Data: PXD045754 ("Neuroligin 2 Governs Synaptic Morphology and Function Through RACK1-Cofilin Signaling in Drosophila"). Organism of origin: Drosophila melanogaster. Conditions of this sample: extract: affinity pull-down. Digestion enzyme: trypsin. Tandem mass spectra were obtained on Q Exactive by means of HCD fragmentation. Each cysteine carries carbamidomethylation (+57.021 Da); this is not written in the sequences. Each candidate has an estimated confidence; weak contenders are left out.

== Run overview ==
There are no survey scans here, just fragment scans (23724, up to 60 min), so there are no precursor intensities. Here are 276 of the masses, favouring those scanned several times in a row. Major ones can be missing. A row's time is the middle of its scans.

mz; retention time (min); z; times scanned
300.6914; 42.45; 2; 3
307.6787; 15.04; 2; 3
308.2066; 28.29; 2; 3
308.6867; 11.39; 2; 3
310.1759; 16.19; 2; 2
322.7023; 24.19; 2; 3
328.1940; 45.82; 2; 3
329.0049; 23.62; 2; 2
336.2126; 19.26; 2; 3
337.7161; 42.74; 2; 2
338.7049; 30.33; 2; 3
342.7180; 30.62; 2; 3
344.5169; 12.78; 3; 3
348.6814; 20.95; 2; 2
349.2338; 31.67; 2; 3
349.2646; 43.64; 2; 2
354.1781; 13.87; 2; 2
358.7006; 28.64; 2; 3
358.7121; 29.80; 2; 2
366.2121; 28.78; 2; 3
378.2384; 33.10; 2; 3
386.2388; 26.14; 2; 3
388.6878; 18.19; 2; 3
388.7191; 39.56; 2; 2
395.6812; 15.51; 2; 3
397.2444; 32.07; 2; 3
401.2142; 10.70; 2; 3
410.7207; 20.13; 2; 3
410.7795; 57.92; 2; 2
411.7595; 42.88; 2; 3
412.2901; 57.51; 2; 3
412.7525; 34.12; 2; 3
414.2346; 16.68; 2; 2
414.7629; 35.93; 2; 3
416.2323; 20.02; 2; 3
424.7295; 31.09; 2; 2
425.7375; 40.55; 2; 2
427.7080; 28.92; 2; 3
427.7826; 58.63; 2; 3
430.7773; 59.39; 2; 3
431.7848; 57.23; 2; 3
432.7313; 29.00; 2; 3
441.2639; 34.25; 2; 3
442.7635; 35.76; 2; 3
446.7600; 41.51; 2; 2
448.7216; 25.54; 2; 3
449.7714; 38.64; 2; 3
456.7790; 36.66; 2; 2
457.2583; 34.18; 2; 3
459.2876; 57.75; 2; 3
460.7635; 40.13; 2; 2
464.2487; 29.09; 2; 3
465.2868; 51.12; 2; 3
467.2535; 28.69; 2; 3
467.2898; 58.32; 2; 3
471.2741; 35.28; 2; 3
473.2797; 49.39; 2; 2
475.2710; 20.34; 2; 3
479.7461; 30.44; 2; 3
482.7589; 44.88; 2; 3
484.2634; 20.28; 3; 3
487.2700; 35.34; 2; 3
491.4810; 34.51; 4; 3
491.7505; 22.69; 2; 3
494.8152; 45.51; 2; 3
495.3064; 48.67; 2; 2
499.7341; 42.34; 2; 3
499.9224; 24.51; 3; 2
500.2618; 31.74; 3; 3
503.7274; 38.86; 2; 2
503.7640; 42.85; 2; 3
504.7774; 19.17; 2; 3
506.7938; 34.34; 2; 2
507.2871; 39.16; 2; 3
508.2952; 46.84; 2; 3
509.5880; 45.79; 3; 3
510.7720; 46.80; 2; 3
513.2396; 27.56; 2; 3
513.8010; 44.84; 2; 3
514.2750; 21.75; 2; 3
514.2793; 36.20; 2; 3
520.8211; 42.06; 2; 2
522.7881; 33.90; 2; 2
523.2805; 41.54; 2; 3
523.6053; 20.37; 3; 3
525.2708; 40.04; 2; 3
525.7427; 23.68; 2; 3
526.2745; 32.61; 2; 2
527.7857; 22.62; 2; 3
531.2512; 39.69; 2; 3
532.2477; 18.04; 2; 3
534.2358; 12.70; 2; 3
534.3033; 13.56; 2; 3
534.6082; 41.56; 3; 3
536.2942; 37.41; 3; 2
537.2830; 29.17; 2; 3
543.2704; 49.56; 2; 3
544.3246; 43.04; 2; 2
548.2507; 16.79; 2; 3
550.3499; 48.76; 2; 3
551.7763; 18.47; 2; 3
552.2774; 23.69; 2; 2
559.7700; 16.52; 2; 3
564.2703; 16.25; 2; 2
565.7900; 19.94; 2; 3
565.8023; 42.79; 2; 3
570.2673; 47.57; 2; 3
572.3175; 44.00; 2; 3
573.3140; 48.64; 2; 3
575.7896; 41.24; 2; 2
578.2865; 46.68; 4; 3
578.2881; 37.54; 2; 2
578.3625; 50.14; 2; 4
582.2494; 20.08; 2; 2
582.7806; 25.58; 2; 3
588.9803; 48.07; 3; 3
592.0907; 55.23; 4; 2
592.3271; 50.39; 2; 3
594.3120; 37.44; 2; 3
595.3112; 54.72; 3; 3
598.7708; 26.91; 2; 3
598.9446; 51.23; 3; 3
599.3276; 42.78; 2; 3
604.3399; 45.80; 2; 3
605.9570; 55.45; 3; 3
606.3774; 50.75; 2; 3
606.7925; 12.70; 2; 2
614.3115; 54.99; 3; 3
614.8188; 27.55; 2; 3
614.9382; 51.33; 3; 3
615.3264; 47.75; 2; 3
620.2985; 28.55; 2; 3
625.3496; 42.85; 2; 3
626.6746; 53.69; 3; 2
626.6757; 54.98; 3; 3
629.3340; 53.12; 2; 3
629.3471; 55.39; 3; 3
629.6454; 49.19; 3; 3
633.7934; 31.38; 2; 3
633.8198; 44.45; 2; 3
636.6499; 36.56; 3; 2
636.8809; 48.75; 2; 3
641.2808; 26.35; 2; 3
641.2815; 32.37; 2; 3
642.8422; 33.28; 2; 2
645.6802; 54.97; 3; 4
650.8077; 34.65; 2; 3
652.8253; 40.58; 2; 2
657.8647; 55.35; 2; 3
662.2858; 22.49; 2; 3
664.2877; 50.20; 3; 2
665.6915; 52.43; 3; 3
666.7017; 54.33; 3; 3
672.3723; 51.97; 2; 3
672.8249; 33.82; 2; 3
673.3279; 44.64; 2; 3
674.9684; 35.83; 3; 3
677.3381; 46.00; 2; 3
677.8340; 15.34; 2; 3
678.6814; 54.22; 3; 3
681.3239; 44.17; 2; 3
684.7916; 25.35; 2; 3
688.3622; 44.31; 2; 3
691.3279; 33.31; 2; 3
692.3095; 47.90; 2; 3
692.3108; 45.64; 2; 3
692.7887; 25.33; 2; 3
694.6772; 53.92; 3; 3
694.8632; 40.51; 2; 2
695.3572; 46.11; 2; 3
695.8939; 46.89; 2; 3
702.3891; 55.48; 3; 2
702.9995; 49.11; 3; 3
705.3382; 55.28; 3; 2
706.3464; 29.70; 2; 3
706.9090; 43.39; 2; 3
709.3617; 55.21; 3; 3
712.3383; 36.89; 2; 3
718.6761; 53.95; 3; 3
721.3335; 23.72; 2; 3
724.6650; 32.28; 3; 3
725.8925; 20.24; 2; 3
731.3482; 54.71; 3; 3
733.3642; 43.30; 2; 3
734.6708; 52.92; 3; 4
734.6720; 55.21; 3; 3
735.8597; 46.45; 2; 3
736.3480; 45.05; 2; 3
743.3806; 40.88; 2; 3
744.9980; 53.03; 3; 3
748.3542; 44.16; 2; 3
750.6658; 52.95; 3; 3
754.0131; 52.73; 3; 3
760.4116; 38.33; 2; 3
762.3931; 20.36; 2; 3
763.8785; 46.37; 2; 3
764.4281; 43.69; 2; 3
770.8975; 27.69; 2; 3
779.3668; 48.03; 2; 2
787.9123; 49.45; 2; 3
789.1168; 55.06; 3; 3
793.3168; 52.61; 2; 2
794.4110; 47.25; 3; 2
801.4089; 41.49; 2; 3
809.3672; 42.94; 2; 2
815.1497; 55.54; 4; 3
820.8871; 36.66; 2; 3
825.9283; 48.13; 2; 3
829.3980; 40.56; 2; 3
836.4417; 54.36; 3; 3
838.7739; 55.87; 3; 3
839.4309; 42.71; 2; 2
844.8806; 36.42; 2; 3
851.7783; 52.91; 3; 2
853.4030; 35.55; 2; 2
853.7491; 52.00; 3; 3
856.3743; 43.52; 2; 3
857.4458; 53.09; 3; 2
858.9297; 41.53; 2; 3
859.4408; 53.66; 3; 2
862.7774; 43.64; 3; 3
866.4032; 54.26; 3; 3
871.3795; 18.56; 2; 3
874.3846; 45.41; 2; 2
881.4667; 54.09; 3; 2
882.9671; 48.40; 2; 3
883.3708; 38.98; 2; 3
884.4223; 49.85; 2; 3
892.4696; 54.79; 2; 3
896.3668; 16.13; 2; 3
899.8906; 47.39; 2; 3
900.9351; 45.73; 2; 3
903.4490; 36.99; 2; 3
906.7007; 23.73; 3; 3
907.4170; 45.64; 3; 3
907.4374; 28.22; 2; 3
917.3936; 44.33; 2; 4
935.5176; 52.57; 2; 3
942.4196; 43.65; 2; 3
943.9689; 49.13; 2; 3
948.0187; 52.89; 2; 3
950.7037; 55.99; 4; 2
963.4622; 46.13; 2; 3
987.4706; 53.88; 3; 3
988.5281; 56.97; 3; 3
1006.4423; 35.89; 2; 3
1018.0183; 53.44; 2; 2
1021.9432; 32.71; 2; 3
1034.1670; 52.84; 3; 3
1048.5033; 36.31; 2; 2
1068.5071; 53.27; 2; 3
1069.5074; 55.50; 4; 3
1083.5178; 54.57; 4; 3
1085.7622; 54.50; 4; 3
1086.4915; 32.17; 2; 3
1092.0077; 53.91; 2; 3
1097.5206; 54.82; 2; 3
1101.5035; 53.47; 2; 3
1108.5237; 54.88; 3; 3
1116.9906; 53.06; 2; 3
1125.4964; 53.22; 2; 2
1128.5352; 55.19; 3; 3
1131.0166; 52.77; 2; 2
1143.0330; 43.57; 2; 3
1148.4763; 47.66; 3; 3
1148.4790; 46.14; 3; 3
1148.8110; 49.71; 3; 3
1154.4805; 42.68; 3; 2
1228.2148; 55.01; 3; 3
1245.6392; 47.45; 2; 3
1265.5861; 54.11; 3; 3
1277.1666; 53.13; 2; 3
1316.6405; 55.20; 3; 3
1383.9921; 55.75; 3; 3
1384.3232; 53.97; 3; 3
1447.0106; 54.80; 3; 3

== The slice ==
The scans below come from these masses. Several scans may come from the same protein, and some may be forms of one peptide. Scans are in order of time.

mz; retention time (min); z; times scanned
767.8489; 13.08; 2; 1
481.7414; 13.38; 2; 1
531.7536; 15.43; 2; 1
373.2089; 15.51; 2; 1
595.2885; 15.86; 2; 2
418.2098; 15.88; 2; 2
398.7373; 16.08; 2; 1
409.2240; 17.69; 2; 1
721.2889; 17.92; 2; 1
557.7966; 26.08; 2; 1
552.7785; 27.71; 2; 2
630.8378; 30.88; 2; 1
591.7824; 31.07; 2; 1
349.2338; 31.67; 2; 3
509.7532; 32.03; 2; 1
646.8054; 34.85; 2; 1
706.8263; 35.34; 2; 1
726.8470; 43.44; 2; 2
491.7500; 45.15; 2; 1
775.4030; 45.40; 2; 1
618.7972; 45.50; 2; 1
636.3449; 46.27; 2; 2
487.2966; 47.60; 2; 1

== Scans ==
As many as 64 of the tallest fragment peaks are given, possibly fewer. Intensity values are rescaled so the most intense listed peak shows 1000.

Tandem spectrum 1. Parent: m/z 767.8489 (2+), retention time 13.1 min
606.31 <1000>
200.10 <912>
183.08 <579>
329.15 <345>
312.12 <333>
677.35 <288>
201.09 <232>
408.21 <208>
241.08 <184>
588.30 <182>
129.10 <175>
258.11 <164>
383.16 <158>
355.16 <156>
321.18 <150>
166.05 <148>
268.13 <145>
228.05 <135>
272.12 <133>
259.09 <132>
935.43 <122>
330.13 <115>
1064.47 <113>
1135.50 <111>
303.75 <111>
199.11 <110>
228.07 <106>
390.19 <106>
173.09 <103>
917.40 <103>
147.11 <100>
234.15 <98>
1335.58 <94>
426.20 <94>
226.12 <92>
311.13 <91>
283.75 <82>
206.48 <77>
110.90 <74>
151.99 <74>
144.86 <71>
Identified fragments:
147.11 y1
234.15 y2
321.18 y3
408.21 y4
606.31 y6
677.35 y7
935.43 y9
1064.47 y10
1135.50 y11
1335.58 y13
200.10 b2
329.15 b3
129.10 y1-18
390.19 y4-18
588.30 y6-18
183.08 b2-17
311.13 b3-18
312.12 b3-17
383.16 b4-17
173.09 internal EA-28
199.11 internal PT
201.09 internal EA
241.08 internal EE-18
258.11 internal QE
259.09 internal EE
272.12 internal EAA
330.13 internal AEE
Likeliest peptide: AQEAAEEEAPTSSSK, probability 0.99
Protein: IA-2 protein tyrosine phosphatase, isoform C (IA-2, Q9VPV8)

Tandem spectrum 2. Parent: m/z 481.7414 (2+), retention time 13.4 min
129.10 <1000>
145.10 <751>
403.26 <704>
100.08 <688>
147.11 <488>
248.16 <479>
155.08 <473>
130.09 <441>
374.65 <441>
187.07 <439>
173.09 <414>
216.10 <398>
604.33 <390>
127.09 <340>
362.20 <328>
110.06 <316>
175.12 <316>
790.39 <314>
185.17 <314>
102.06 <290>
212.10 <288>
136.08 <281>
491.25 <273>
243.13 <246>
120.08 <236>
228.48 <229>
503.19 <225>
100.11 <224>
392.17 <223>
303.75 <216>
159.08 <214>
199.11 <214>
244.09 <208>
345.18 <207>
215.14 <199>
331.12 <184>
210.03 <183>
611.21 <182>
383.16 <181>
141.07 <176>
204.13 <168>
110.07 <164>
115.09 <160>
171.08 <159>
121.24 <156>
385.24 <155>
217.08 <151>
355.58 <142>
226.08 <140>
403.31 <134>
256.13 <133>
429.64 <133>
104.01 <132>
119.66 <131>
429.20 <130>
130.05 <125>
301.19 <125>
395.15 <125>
Identified fragments:
147.11 y1
248.16 y2
362.20 y3
491.25 y4
604.33 y5
790.39 y7
173.09 b2
129.10 y1-18
130.09 y1-17
345.18 y3-17
155.08 b2-18
212.10 b3-18
145.10 a2
102.06 Imm-E
Likeliest peptide: ATGELENTK, probability 0.99
Protein: Proteasome-associated protein ECM29 homolog (CG8858, Q9V677)

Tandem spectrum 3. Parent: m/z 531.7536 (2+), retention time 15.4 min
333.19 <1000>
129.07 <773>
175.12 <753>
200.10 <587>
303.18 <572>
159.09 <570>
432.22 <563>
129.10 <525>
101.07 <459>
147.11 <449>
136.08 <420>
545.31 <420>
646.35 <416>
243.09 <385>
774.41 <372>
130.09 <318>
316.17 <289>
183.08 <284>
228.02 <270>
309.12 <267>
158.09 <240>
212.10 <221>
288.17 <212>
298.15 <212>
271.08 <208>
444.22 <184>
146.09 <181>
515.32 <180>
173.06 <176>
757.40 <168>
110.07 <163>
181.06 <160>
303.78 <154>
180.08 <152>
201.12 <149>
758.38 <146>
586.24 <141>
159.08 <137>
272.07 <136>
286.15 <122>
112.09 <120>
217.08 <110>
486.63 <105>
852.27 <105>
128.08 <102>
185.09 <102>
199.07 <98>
Identified fragments:
175.12 y1
303.18 y3
432.22 y4
545.31 y5
646.35 y6
774.41 y7
158.09 y1-17
286.15 y3-17
271.08 b2-18
272.07 b2-17
101.07 a1
112.09 Imm-R-17
Likeliest peptide: QCQTIEGAR, probability 0.99
Protein: Flotillin-2 (Flo2, O61492)

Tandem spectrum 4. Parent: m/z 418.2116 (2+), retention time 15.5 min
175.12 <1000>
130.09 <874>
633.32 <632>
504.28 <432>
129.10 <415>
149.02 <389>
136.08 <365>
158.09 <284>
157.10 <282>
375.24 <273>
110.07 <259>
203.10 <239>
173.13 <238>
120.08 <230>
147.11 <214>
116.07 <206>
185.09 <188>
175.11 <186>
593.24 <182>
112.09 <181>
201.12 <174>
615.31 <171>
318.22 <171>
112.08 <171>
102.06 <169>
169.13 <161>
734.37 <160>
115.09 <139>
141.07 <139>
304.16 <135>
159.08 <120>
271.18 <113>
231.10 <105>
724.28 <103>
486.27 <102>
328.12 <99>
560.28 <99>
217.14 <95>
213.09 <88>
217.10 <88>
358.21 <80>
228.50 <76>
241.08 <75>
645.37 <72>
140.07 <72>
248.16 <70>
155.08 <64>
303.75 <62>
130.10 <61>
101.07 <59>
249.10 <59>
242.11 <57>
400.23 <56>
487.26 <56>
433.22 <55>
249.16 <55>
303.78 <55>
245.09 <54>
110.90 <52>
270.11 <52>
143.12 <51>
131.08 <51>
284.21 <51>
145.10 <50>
Identified fragments:
175.12 y1
375.24 y3
504.28 y4
633.32 y5
734.37 y6
203.10 b2
158.09 y1-17
271.18 y2-17
358.21 y3-17
615.31 y5-18
185.09 b2-18
175.11 a2
102.06 Imm-E
112.09 Imm-R-17
Likeliest peptide: TTEESLR, probability 0.99
Protein: TAR DNA-binding protein 43 (TBPH, Q8SXP8)

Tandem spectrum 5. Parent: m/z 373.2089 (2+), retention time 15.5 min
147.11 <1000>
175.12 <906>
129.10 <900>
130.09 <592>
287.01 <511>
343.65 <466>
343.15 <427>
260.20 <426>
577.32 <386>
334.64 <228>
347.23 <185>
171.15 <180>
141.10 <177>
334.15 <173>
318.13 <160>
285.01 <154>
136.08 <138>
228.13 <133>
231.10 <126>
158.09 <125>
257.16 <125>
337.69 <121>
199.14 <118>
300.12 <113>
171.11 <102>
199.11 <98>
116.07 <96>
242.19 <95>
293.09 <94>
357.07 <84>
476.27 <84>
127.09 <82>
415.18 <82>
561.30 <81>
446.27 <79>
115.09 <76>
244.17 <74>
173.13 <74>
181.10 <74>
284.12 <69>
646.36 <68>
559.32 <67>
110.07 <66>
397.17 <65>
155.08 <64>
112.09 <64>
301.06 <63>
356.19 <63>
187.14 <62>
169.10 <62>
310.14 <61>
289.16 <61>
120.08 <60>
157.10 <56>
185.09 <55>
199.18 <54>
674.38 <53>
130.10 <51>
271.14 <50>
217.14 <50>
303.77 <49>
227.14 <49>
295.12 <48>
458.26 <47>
Identified fragments:
147.11 y1
260.20 y2
347.23 y3
476.27 y4
577.32 y5
674.38 y6
337.69 y6^2+
169.10 b2
129.10 y1-18
130.09 y1-17
242.19 y2-18
458.26 y4-18
559.32 y5-18
141.10 a2
300.12 internal TES-18
318.13 internal TES
415.18 internal PTES
Likeliest peptide: APTESLK, probability 0.99
Protein: FI04003p (CG1371-RA, B9EQR0)

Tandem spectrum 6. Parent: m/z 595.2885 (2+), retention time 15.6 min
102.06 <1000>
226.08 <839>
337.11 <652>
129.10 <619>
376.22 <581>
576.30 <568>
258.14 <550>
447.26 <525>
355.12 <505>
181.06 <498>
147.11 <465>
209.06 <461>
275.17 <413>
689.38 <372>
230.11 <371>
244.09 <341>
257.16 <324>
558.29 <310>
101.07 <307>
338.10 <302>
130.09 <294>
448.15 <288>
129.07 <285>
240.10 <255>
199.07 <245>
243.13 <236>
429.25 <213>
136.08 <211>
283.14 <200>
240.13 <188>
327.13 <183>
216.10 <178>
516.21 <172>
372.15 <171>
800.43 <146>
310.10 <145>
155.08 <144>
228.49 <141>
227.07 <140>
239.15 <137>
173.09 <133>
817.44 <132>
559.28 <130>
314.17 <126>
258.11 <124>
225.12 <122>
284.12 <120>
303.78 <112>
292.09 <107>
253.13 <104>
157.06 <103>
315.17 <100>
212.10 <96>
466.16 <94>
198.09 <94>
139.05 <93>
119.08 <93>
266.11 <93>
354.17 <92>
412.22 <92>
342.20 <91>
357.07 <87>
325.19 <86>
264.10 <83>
Identified fragments:
147.11 y1
275.17 y2
376.22 y3
447.26 y4
576.30 y5
689.38 y6
817.44 y7
244.09 b2
129.10 y1-18
130.09 y1-17
257.16 y2-18
258.14 y2-17
429.25 y4-18
558.29 y5-18
559.28 y5-17
800.43 y7-17
226.08 b2-18
227.07 b2-17
355.12 b3-18
102.06 a1
216.10 a2
155.08 internal AT-18
173.09 internal AT
212.10 internal TQ-18
225.12 internal LE-18
230.11 internal TQ
243.13 internal LE
314.17 internal LEA
372.15 internal NEQ
101.07 Imm-Q
Likeliest peptide: ENEQLEATQK, probability 0.99
Protein: Importin subunit alpha (Kap-alpha1, O76521)

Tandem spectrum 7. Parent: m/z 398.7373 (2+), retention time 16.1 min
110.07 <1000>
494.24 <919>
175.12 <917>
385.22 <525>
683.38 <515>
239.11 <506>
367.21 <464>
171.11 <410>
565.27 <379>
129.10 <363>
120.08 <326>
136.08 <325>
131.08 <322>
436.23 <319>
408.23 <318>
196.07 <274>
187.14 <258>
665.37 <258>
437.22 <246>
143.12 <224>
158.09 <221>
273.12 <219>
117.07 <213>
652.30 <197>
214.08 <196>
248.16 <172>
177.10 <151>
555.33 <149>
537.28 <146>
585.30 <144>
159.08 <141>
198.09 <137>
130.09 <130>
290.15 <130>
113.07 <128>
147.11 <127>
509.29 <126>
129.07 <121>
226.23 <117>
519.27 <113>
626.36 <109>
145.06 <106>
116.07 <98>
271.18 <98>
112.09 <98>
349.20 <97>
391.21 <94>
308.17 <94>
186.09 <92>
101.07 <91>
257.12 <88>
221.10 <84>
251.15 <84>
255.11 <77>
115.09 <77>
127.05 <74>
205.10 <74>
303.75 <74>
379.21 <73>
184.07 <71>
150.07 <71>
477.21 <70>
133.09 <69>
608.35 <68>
Identified fragments:
147.11 y1
248.16 y2
385.22 y3
555.33 y5
626.36 y6
683.38 y7
171.11 b2
129.10 y1-18
130.09 y1-17
367.21 y3-18
608.35 y6-18
665.37 y7-18
143.12 a2
186.09 internal GAG
308.17 internal GIH
379.21 internal AGIH
110.07 Imm-H
Likeliest peptide: IGAGIHTK, probability 0.99
Protein: Large ribosomal subunit protein uL3 (RpL3, O16797)

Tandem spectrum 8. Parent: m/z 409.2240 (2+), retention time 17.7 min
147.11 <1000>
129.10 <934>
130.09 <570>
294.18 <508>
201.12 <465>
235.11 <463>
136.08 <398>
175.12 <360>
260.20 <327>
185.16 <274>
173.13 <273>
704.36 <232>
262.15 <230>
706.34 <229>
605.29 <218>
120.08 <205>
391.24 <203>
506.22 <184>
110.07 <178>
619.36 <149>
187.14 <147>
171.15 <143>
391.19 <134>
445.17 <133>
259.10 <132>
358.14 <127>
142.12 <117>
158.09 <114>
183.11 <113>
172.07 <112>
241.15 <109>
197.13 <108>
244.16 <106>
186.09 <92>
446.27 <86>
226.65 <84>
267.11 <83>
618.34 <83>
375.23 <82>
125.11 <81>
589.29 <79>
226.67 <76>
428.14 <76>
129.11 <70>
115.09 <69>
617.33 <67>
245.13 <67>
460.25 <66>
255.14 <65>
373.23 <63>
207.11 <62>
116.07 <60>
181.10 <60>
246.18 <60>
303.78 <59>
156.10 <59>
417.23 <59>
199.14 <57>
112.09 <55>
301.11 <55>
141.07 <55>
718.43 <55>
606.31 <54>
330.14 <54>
Identified fragments:
147.11 y1
260.20 y2
375.23 y3
617.33 y6
704.36 y7
201.12 b2
129.10 y1-18
130.09 y1-17
183.11 b2-18
173.13 a2
259.10 internal SGN
301.11 internal NAD
330.14 internal SGNA
358.14 internal GNAD
Likeliest peptide: LSGNADLK, probability 0.99
Protein: GrpE protein homolog, mitochondrial (Roe1, P48604)

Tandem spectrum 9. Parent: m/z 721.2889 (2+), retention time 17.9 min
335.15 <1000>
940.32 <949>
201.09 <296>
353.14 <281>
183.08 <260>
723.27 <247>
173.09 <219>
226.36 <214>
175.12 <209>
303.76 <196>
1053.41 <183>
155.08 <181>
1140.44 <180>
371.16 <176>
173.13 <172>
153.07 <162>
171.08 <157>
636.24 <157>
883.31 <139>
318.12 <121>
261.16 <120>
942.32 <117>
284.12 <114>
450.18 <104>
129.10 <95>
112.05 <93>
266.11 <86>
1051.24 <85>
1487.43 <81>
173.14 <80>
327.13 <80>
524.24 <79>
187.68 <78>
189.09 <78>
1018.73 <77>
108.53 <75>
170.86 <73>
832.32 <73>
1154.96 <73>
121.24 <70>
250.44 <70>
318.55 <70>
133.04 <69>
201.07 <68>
Identified fragments:
175.12 y1
335.15 y2
450.18 y3
636.24 y5
723.27 y6
883.31 y7
940.32 y8
1053.41 y9
1140.44 y10
201.09 b2
318.12 y2-17
183.08 b2-18
284.12 b3-18
371.16 b4-18
173.09 a2
171.08 internal TS-18
189.09 internal TS
133.04 Imm-C(cam)
Likeliest peptide: EATSIGCSGEDCR, probability 0.99
Protein: GH11843p (Dmel\CG13928, Q9W0C3)

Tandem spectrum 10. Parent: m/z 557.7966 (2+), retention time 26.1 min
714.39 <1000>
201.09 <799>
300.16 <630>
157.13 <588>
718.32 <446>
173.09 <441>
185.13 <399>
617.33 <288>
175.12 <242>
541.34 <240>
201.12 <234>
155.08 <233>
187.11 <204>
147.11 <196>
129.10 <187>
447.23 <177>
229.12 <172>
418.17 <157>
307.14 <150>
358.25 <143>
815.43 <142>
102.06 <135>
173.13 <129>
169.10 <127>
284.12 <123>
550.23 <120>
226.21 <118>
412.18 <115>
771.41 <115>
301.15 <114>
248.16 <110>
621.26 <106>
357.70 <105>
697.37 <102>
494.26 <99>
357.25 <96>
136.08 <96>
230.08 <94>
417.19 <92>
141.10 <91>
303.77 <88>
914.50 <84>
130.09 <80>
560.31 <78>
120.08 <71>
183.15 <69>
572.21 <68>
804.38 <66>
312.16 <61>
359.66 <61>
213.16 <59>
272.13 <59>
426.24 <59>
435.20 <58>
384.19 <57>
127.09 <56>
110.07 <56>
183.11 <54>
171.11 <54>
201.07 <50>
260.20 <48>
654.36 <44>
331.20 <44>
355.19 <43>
Identified fragments:
175.12 y1
447.23 y4
560.31 y5
617.33 y6
714.39 y7
357.70 y7^2+
815.43 y8
914.50 y9
201.09 b2
300.16 b3
272.13 y2-17
697.37 y7-17
173.09 a2
426.24 internal PGLSA
102.06 Imm-E
Likeliest peptide: AEVTPGLSANR, probability 0.99
Protein: Probable cytochrome P450 28d1 (Cyp28d1, Q9VMT5)
Probable co-eluting peptide: ALDVPADQCK (2+, m/z 558.77): y1 147.11, b2 185.13, y2 307.14, y3 435.20, y4 550.23, y5 621.26, y6 718.32

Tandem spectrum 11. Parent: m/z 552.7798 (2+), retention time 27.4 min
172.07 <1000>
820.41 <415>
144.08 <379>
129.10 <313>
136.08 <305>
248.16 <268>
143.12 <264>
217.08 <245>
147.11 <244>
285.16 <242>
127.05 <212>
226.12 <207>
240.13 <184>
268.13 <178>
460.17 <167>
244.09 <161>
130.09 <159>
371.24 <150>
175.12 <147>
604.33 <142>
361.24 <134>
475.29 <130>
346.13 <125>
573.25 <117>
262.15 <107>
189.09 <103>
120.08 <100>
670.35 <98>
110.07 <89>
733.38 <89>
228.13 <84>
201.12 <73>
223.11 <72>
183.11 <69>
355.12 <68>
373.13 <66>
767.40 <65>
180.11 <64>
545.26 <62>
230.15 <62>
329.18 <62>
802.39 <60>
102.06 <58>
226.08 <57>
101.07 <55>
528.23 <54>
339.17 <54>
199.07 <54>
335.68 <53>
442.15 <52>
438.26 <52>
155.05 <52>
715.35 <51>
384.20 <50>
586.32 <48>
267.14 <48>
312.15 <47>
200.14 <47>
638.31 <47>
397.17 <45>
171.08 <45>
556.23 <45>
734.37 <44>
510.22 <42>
Identified fragments:
147.11 y1
248.16 y2
361.24 y3
475.29 y4
604.33 y5
733.38 y6
820.41 y7
172.07 b2
285.16 b3
129.10 y1-18
130.09 y1-17
230.15 y2-18
586.32 y5-18
802.39 y7-18
155.05 b2-17
267.14 b3-18
268.13 b3-17
144.08 a2
183.11 internal IS-18
189.09 internal SE-28
199.07 internal SE-18
200.14 internal NL-28
201.12 internal IS
217.08 internal SE
226.08 internal EN-18
228.13 internal NL
244.09 internal EN
329.18 internal NLT
346.13 internal SEE
373.13 internal EEN
460.17 internal SEEN
102.06 Imm-E
Likeliest peptide: NGISEENLTK, probability 0.99
Protein: Protein ROP (Rop, Q07327)

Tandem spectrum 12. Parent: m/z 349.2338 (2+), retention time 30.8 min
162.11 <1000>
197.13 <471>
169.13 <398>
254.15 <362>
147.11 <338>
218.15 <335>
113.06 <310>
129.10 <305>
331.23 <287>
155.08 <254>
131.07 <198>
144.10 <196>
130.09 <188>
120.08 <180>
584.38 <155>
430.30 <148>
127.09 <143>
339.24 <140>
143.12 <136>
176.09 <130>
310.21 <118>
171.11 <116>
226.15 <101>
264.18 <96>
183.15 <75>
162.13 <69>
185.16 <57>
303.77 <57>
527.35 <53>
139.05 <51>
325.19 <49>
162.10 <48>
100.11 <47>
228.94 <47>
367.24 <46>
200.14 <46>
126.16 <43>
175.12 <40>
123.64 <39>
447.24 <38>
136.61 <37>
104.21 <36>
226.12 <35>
Identified fragments:
147.11 y1
218.15 y2
331.23 y3
430.30 y4
527.35 y5
264.18 y5^2+
584.38 y6
171.11 b2
367.24 b4
129.10 y1-18
130.09 y1-17
200.14 y2-18
143.12 a2
339.24 a4
254.15 internal GPV
310.21 internal PVI
Likeliest peptide: LGPVIAK, probability 0.99
Protein: ATP synthase subunit b, mitochondrial (ATPsynB, Q94516)

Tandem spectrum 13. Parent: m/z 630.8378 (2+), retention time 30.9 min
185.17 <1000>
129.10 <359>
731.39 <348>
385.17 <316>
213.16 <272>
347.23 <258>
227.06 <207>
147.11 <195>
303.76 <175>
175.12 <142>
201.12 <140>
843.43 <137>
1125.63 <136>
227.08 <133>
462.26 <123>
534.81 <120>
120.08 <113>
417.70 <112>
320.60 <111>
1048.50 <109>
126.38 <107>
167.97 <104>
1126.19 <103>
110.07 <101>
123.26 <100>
Identified fragments:
147.11 y1
347.23 y3
462.26 y4
731.39 y7
213.16 b2
129.10 y1-18
185.17 a2
201.12 internal LS
385.17 internal PTAD
Likeliest peptide: VLSTEPTADSIK, probability 0.90
Protein: FI04003p (CG1371-RA, B9EQR0)

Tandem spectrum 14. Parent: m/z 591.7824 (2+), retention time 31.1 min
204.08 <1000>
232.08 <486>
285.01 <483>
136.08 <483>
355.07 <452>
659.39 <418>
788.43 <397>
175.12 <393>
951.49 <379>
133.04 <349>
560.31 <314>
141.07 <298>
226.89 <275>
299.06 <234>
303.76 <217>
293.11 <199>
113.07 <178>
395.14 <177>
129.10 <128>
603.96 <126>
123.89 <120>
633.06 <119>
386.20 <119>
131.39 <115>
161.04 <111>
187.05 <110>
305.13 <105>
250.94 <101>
Identified fragments:
175.12 y1
560.31 y5
659.39 y6
788.43 y7
951.49 y8
232.08 b2
395.14 b3
386.20 y7-17^2+
133.04 a1
204.08 a2
293.11 internal YE
136.08 Imm-Y
Likeliest peptide: CAYEVTNAVR, probability 0.99
Protein: Protein ROP (Rop, Q07327)

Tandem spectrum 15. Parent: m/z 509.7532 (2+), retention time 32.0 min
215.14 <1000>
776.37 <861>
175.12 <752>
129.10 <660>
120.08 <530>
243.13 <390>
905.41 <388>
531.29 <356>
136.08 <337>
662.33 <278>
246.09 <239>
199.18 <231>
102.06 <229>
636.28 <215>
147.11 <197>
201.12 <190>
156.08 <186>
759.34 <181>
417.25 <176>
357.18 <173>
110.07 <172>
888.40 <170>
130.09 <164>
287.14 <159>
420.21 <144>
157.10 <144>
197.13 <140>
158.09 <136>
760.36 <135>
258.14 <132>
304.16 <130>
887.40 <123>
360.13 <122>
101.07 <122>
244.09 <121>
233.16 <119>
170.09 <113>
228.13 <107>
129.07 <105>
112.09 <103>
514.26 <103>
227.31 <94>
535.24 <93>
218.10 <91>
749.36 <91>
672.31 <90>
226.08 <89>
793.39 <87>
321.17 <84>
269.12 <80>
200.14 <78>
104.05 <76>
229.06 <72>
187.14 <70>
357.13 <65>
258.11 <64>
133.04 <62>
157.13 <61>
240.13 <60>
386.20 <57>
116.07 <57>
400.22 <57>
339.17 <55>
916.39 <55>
Identified fragments:
175.12 y1
304.16 y2
417.25 y3
531.29 y4
662.33 y5
776.37 y6
905.41 y7
243.13 b2
357.18 b3
158.09 y1-17
287.14 y2-17
400.22 y3-17
514.26 y4-17
887.40 y7-18
215.14 a2
200.14 internal NL-28
218.10 internal NM-28
226.08 internal EN-18
228.13 internal NL
244.09 internal EN
246.09 internal NM
360.13 internal NMN
102.06 Imm-E
104.05 Imm-M
112.09 Imm-R-17
Likeliest peptide: LENMNLER, probability 0.99
Protein: Vitellogenin-1 (Yp1, P02843)

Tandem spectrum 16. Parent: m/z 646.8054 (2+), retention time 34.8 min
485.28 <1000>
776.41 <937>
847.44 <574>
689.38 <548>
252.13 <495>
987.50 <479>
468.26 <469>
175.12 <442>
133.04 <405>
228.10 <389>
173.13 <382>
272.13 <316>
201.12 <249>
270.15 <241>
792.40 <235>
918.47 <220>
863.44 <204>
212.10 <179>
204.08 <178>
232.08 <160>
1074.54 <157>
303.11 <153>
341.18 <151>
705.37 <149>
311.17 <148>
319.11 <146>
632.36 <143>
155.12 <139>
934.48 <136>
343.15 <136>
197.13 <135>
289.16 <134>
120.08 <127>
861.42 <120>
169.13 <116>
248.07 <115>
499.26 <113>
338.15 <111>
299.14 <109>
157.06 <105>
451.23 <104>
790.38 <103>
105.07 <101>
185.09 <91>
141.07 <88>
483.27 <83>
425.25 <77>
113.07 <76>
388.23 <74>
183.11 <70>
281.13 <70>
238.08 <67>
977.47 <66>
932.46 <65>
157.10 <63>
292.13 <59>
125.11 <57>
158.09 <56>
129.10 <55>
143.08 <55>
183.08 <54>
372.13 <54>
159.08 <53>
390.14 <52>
Identified fragments: no assignments
Likeliest peptide: none found

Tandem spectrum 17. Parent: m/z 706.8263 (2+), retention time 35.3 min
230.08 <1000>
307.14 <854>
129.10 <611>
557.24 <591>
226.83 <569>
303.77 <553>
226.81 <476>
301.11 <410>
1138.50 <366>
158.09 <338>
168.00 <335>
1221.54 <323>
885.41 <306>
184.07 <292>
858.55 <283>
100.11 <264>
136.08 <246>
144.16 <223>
Identified fragments:
307.14 y2
557.24 y4
885.41 y7
230.08 b2
301.11 b3
129.10 y1-18
136.08 Imm-Y
Likeliest peptide: NDANLSQLSYCK, probability 0.90
Protein: GH11843p (Dmel\CG13928, Q9W0C3)

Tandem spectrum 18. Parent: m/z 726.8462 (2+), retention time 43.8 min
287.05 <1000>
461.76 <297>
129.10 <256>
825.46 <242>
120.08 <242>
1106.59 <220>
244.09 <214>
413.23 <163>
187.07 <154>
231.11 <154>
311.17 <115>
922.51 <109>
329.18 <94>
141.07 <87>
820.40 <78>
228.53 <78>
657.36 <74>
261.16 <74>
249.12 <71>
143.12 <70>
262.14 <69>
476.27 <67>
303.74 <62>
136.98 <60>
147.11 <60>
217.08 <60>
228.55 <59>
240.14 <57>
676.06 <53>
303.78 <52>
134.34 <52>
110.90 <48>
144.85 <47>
Identified fragments:
147.11 y1
262.14 y2
476.27 y4
820.40 y7
187.07 b2
244.09 b3
129.10 y1-18
120.08 Imm-F
Likeliest peptide: ADGLFESEQTLDK, probability 0.99
Protein: RH02475p (Dmel\CG9394, Q9W2L6)

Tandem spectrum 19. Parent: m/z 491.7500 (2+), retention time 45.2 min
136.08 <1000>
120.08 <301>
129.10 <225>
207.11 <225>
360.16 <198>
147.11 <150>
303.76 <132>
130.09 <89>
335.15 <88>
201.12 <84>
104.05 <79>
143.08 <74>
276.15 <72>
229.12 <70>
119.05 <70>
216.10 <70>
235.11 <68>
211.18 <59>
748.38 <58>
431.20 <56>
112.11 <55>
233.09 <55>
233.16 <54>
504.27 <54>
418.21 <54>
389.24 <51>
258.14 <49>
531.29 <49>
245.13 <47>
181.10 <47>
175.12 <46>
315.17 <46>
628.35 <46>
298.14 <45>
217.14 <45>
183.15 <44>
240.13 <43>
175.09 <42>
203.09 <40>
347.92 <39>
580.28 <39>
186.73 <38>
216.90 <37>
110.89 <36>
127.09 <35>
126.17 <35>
Identified fragments:
147.11 y1
276.15 y2
389.24 y3
504.27 y4
748.38 y6
235.11 b2
129.10 y1-18
130.09 y1-17
258.14 y2-18
207.11 a2
175.09 internal AM-28
201.12 internal LD-28
203.09 internal AM
217.14 internal ML-28
229.12 internal LD
245.13 internal ML
360.16 internal MLD
431.20 internal AMLD
104.05 Imm-M
136.08 Imm-Y
Likeliest peptide: YAMLDIEK, probability 0.99
Protein: Vitellogenin-1 (Yp1, P02843)

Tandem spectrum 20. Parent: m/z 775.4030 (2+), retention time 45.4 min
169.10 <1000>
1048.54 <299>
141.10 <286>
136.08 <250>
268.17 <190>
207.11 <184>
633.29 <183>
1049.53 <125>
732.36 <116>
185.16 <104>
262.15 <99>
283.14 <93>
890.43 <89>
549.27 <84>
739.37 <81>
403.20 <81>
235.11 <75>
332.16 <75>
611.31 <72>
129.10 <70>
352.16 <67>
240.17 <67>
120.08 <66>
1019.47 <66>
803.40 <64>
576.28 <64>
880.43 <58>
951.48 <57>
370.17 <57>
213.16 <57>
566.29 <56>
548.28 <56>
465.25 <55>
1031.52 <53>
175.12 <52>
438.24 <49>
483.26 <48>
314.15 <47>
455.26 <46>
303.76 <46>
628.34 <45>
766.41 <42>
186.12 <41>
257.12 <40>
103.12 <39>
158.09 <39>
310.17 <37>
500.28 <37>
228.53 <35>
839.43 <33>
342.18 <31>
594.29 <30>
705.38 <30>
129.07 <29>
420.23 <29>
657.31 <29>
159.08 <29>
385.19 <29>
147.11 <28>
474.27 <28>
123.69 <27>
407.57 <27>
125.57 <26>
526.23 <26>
Identified fragments:
147.11 y1
310.17 y2
438.24 y3
566.29 y4
766.41 y6
951.48 y8
1048.54 y9
235.11 b2
332.16 b3
403.20 b4
129.10 y1-18
420.23 y3-18
548.28 y4-18
549.27 y4-17
1031.52 y9-17
314.15 b3-18
385.19 b4-18
207.11 a2
268.17 internal PAV
283.14 internal PAN
370.17 internal PANS
483.26 internal PANSL
611.31 internal PANSLQ
120.08 Imm-F
136.08 Imm-Y
Likeliest peptide: SFPAVPANSLQQYK, probability 0.99
Protein: Vitellogenin-1 (Yp1, P02843)

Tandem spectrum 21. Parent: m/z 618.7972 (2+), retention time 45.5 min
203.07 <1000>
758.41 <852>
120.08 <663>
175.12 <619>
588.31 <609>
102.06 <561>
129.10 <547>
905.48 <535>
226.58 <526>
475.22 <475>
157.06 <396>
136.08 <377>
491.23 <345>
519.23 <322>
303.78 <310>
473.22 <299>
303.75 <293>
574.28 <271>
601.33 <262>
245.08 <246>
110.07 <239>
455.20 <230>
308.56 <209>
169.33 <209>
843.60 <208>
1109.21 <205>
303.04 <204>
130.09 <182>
Identified fragments:
175.12 y1
475.22 y4
588.31 y5
758.41 y7
905.48 y8
203.07 b2
245.08 internal DE
102.06 Imm-E
120.08 Imm-F
Likeliest peptide: SDEFGLIGNER, probability 0.99
Protein: RH02475p (Dmel\CG9394, Q9W2L6)

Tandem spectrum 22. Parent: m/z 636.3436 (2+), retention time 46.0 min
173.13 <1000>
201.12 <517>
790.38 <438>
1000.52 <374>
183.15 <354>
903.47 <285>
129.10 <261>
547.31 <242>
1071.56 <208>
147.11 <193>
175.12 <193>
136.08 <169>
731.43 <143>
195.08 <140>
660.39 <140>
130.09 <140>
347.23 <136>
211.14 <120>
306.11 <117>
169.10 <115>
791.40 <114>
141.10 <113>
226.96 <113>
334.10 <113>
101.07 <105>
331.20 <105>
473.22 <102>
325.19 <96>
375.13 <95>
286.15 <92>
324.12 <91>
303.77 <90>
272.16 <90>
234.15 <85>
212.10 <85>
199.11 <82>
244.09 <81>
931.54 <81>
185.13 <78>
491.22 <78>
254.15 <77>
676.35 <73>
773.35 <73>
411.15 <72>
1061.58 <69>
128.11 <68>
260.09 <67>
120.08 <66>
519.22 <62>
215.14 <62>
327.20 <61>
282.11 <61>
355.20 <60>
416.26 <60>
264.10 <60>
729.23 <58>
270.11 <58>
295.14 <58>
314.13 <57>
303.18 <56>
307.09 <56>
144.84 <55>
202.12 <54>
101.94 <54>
Identified fragments:
175.12 y1
303.18 y2
416.26 y3
547.31 y4
676.35 y5
790.38 y6
903.47 y7
1000.52 y8
1071.56 y9
201.12 b2
272.16 b3
286.15 y2-17
254.15 b3-18
173.13 a2
141.10 internal AP-28
169.10 internal AP
183.15 internal PL-28
211.14 internal PL
244.09 internal NE
325.19 internal PLN
375.13 internal NEM
101.07 Imm-Q
202.12 b2 iso1
Likeliest peptide: TVAPLNEMIQR, probability 0.99
Protein: Vitellogenin-1 (Yp1, P02843)

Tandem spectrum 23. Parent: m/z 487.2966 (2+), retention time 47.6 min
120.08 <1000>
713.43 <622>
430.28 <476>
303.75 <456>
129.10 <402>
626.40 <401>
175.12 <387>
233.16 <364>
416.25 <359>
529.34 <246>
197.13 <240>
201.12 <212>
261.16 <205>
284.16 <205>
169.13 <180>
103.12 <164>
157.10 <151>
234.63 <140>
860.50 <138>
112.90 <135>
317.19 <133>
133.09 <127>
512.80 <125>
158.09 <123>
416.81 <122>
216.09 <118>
Identified fragments:
175.12 y1
317.19 y3
430.28 y4
529.34 y5
626.40 y6
713.43 y7
860.50 y8
261.16 b2
158.09 y1-17
233.16 a2
169.13 internal PV-28
197.13 internal PV
284.16 internal SPV
120.08 Imm-F
Likeliest peptide: IFSPVLAAR, probability 0.99
Protein: Probable cytochrome P450 28d1 (Cyp28d1, Q9VMT5)

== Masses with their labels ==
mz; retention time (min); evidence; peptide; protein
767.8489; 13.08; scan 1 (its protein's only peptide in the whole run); AQEAAEEEAPTSSSK; IA-2 (rests on one peptide)
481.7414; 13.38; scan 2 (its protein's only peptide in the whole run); ATGELENTK; CG8858 (rests on one peptide)
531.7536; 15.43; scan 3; QCQTIEGAR; Flo2
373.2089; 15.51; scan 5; APTESLK; FI04003p (B9EQR0)
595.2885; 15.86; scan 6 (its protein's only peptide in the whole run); ENEQLEATQK; Kap-alpha1 (rests on one peptide)
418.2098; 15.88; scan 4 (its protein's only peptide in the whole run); TTEESLR; TBPH (rests on one peptide)
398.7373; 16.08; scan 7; IGAGIHTK; RpL3
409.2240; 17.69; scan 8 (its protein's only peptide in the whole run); LSGNADLK; Roe1 (rests on one peptide)
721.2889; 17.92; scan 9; EATSIGCSGEDCR; GH11843p (Q9W0C3)
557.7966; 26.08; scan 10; AEVTPGLSANR; Cyp28d1
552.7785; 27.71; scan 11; NGISEENLTK; Rop
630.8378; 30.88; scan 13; VLSTEPTADSIK; FI04003p (B9EQR0)
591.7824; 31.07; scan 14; CAYEVTNAVR; Rop
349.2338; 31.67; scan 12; LGPVIAK; ATPsynB
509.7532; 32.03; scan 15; LENMNLER; Yp1
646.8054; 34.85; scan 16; unlabelled; -
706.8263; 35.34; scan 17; NDANLSQLSYCK; GH11843p (Q9W0C3)
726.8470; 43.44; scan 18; ADGLFESEQTLDK; RH02475p (Q9W2L6)
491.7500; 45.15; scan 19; YAMLDIEK; Yp1
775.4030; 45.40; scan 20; SFPAVPANSLQQYK; Yp1
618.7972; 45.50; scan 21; SDEFGLIGNER; RH02475p (Q9W2L6)
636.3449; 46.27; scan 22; TVAPLNEMIQR; Yp1
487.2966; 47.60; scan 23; IFSPVLAAR; Cyp28d1

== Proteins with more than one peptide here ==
- Scans 5 and 13: 2 peptides of FI04003p (CG1371-RA, B9EQR0). These scans cover residues 600-606 and 664-675 of its 1200 residues.
- Scans 9 and 17: 2 peptides of GH11843p (Dmel\CG13928, Q9W0C3). These scans cover residues 18-30 and 195-206 of its 245 residues.
- Scans 10 and 23: 2 peptides of Probable cytochrome P450 28d1 (Cyp28d1, Q9VMT5). These scans cover residues 137-147 and 362-370 of its 502 residues.
- Scans 11 and 14: 2 peptides of Protein ROP (Rop, Q07327). These scans cover residues 425-434 and 560-569 of its 597 residues.
- Scans 15, 19, 20 and 22: 4 peptides of Vitellogenin-1 (Yp1, P02843). These scans cover residues 58-65, 104-114, 219-226 and 364-377 of its 439 residues.
- Scans 18 and 21: 2 peptides of RH02475p (Dmel\CG9394, Q9W2L6). These scans cover residues 152-162 and 489-501 of its 679 residues.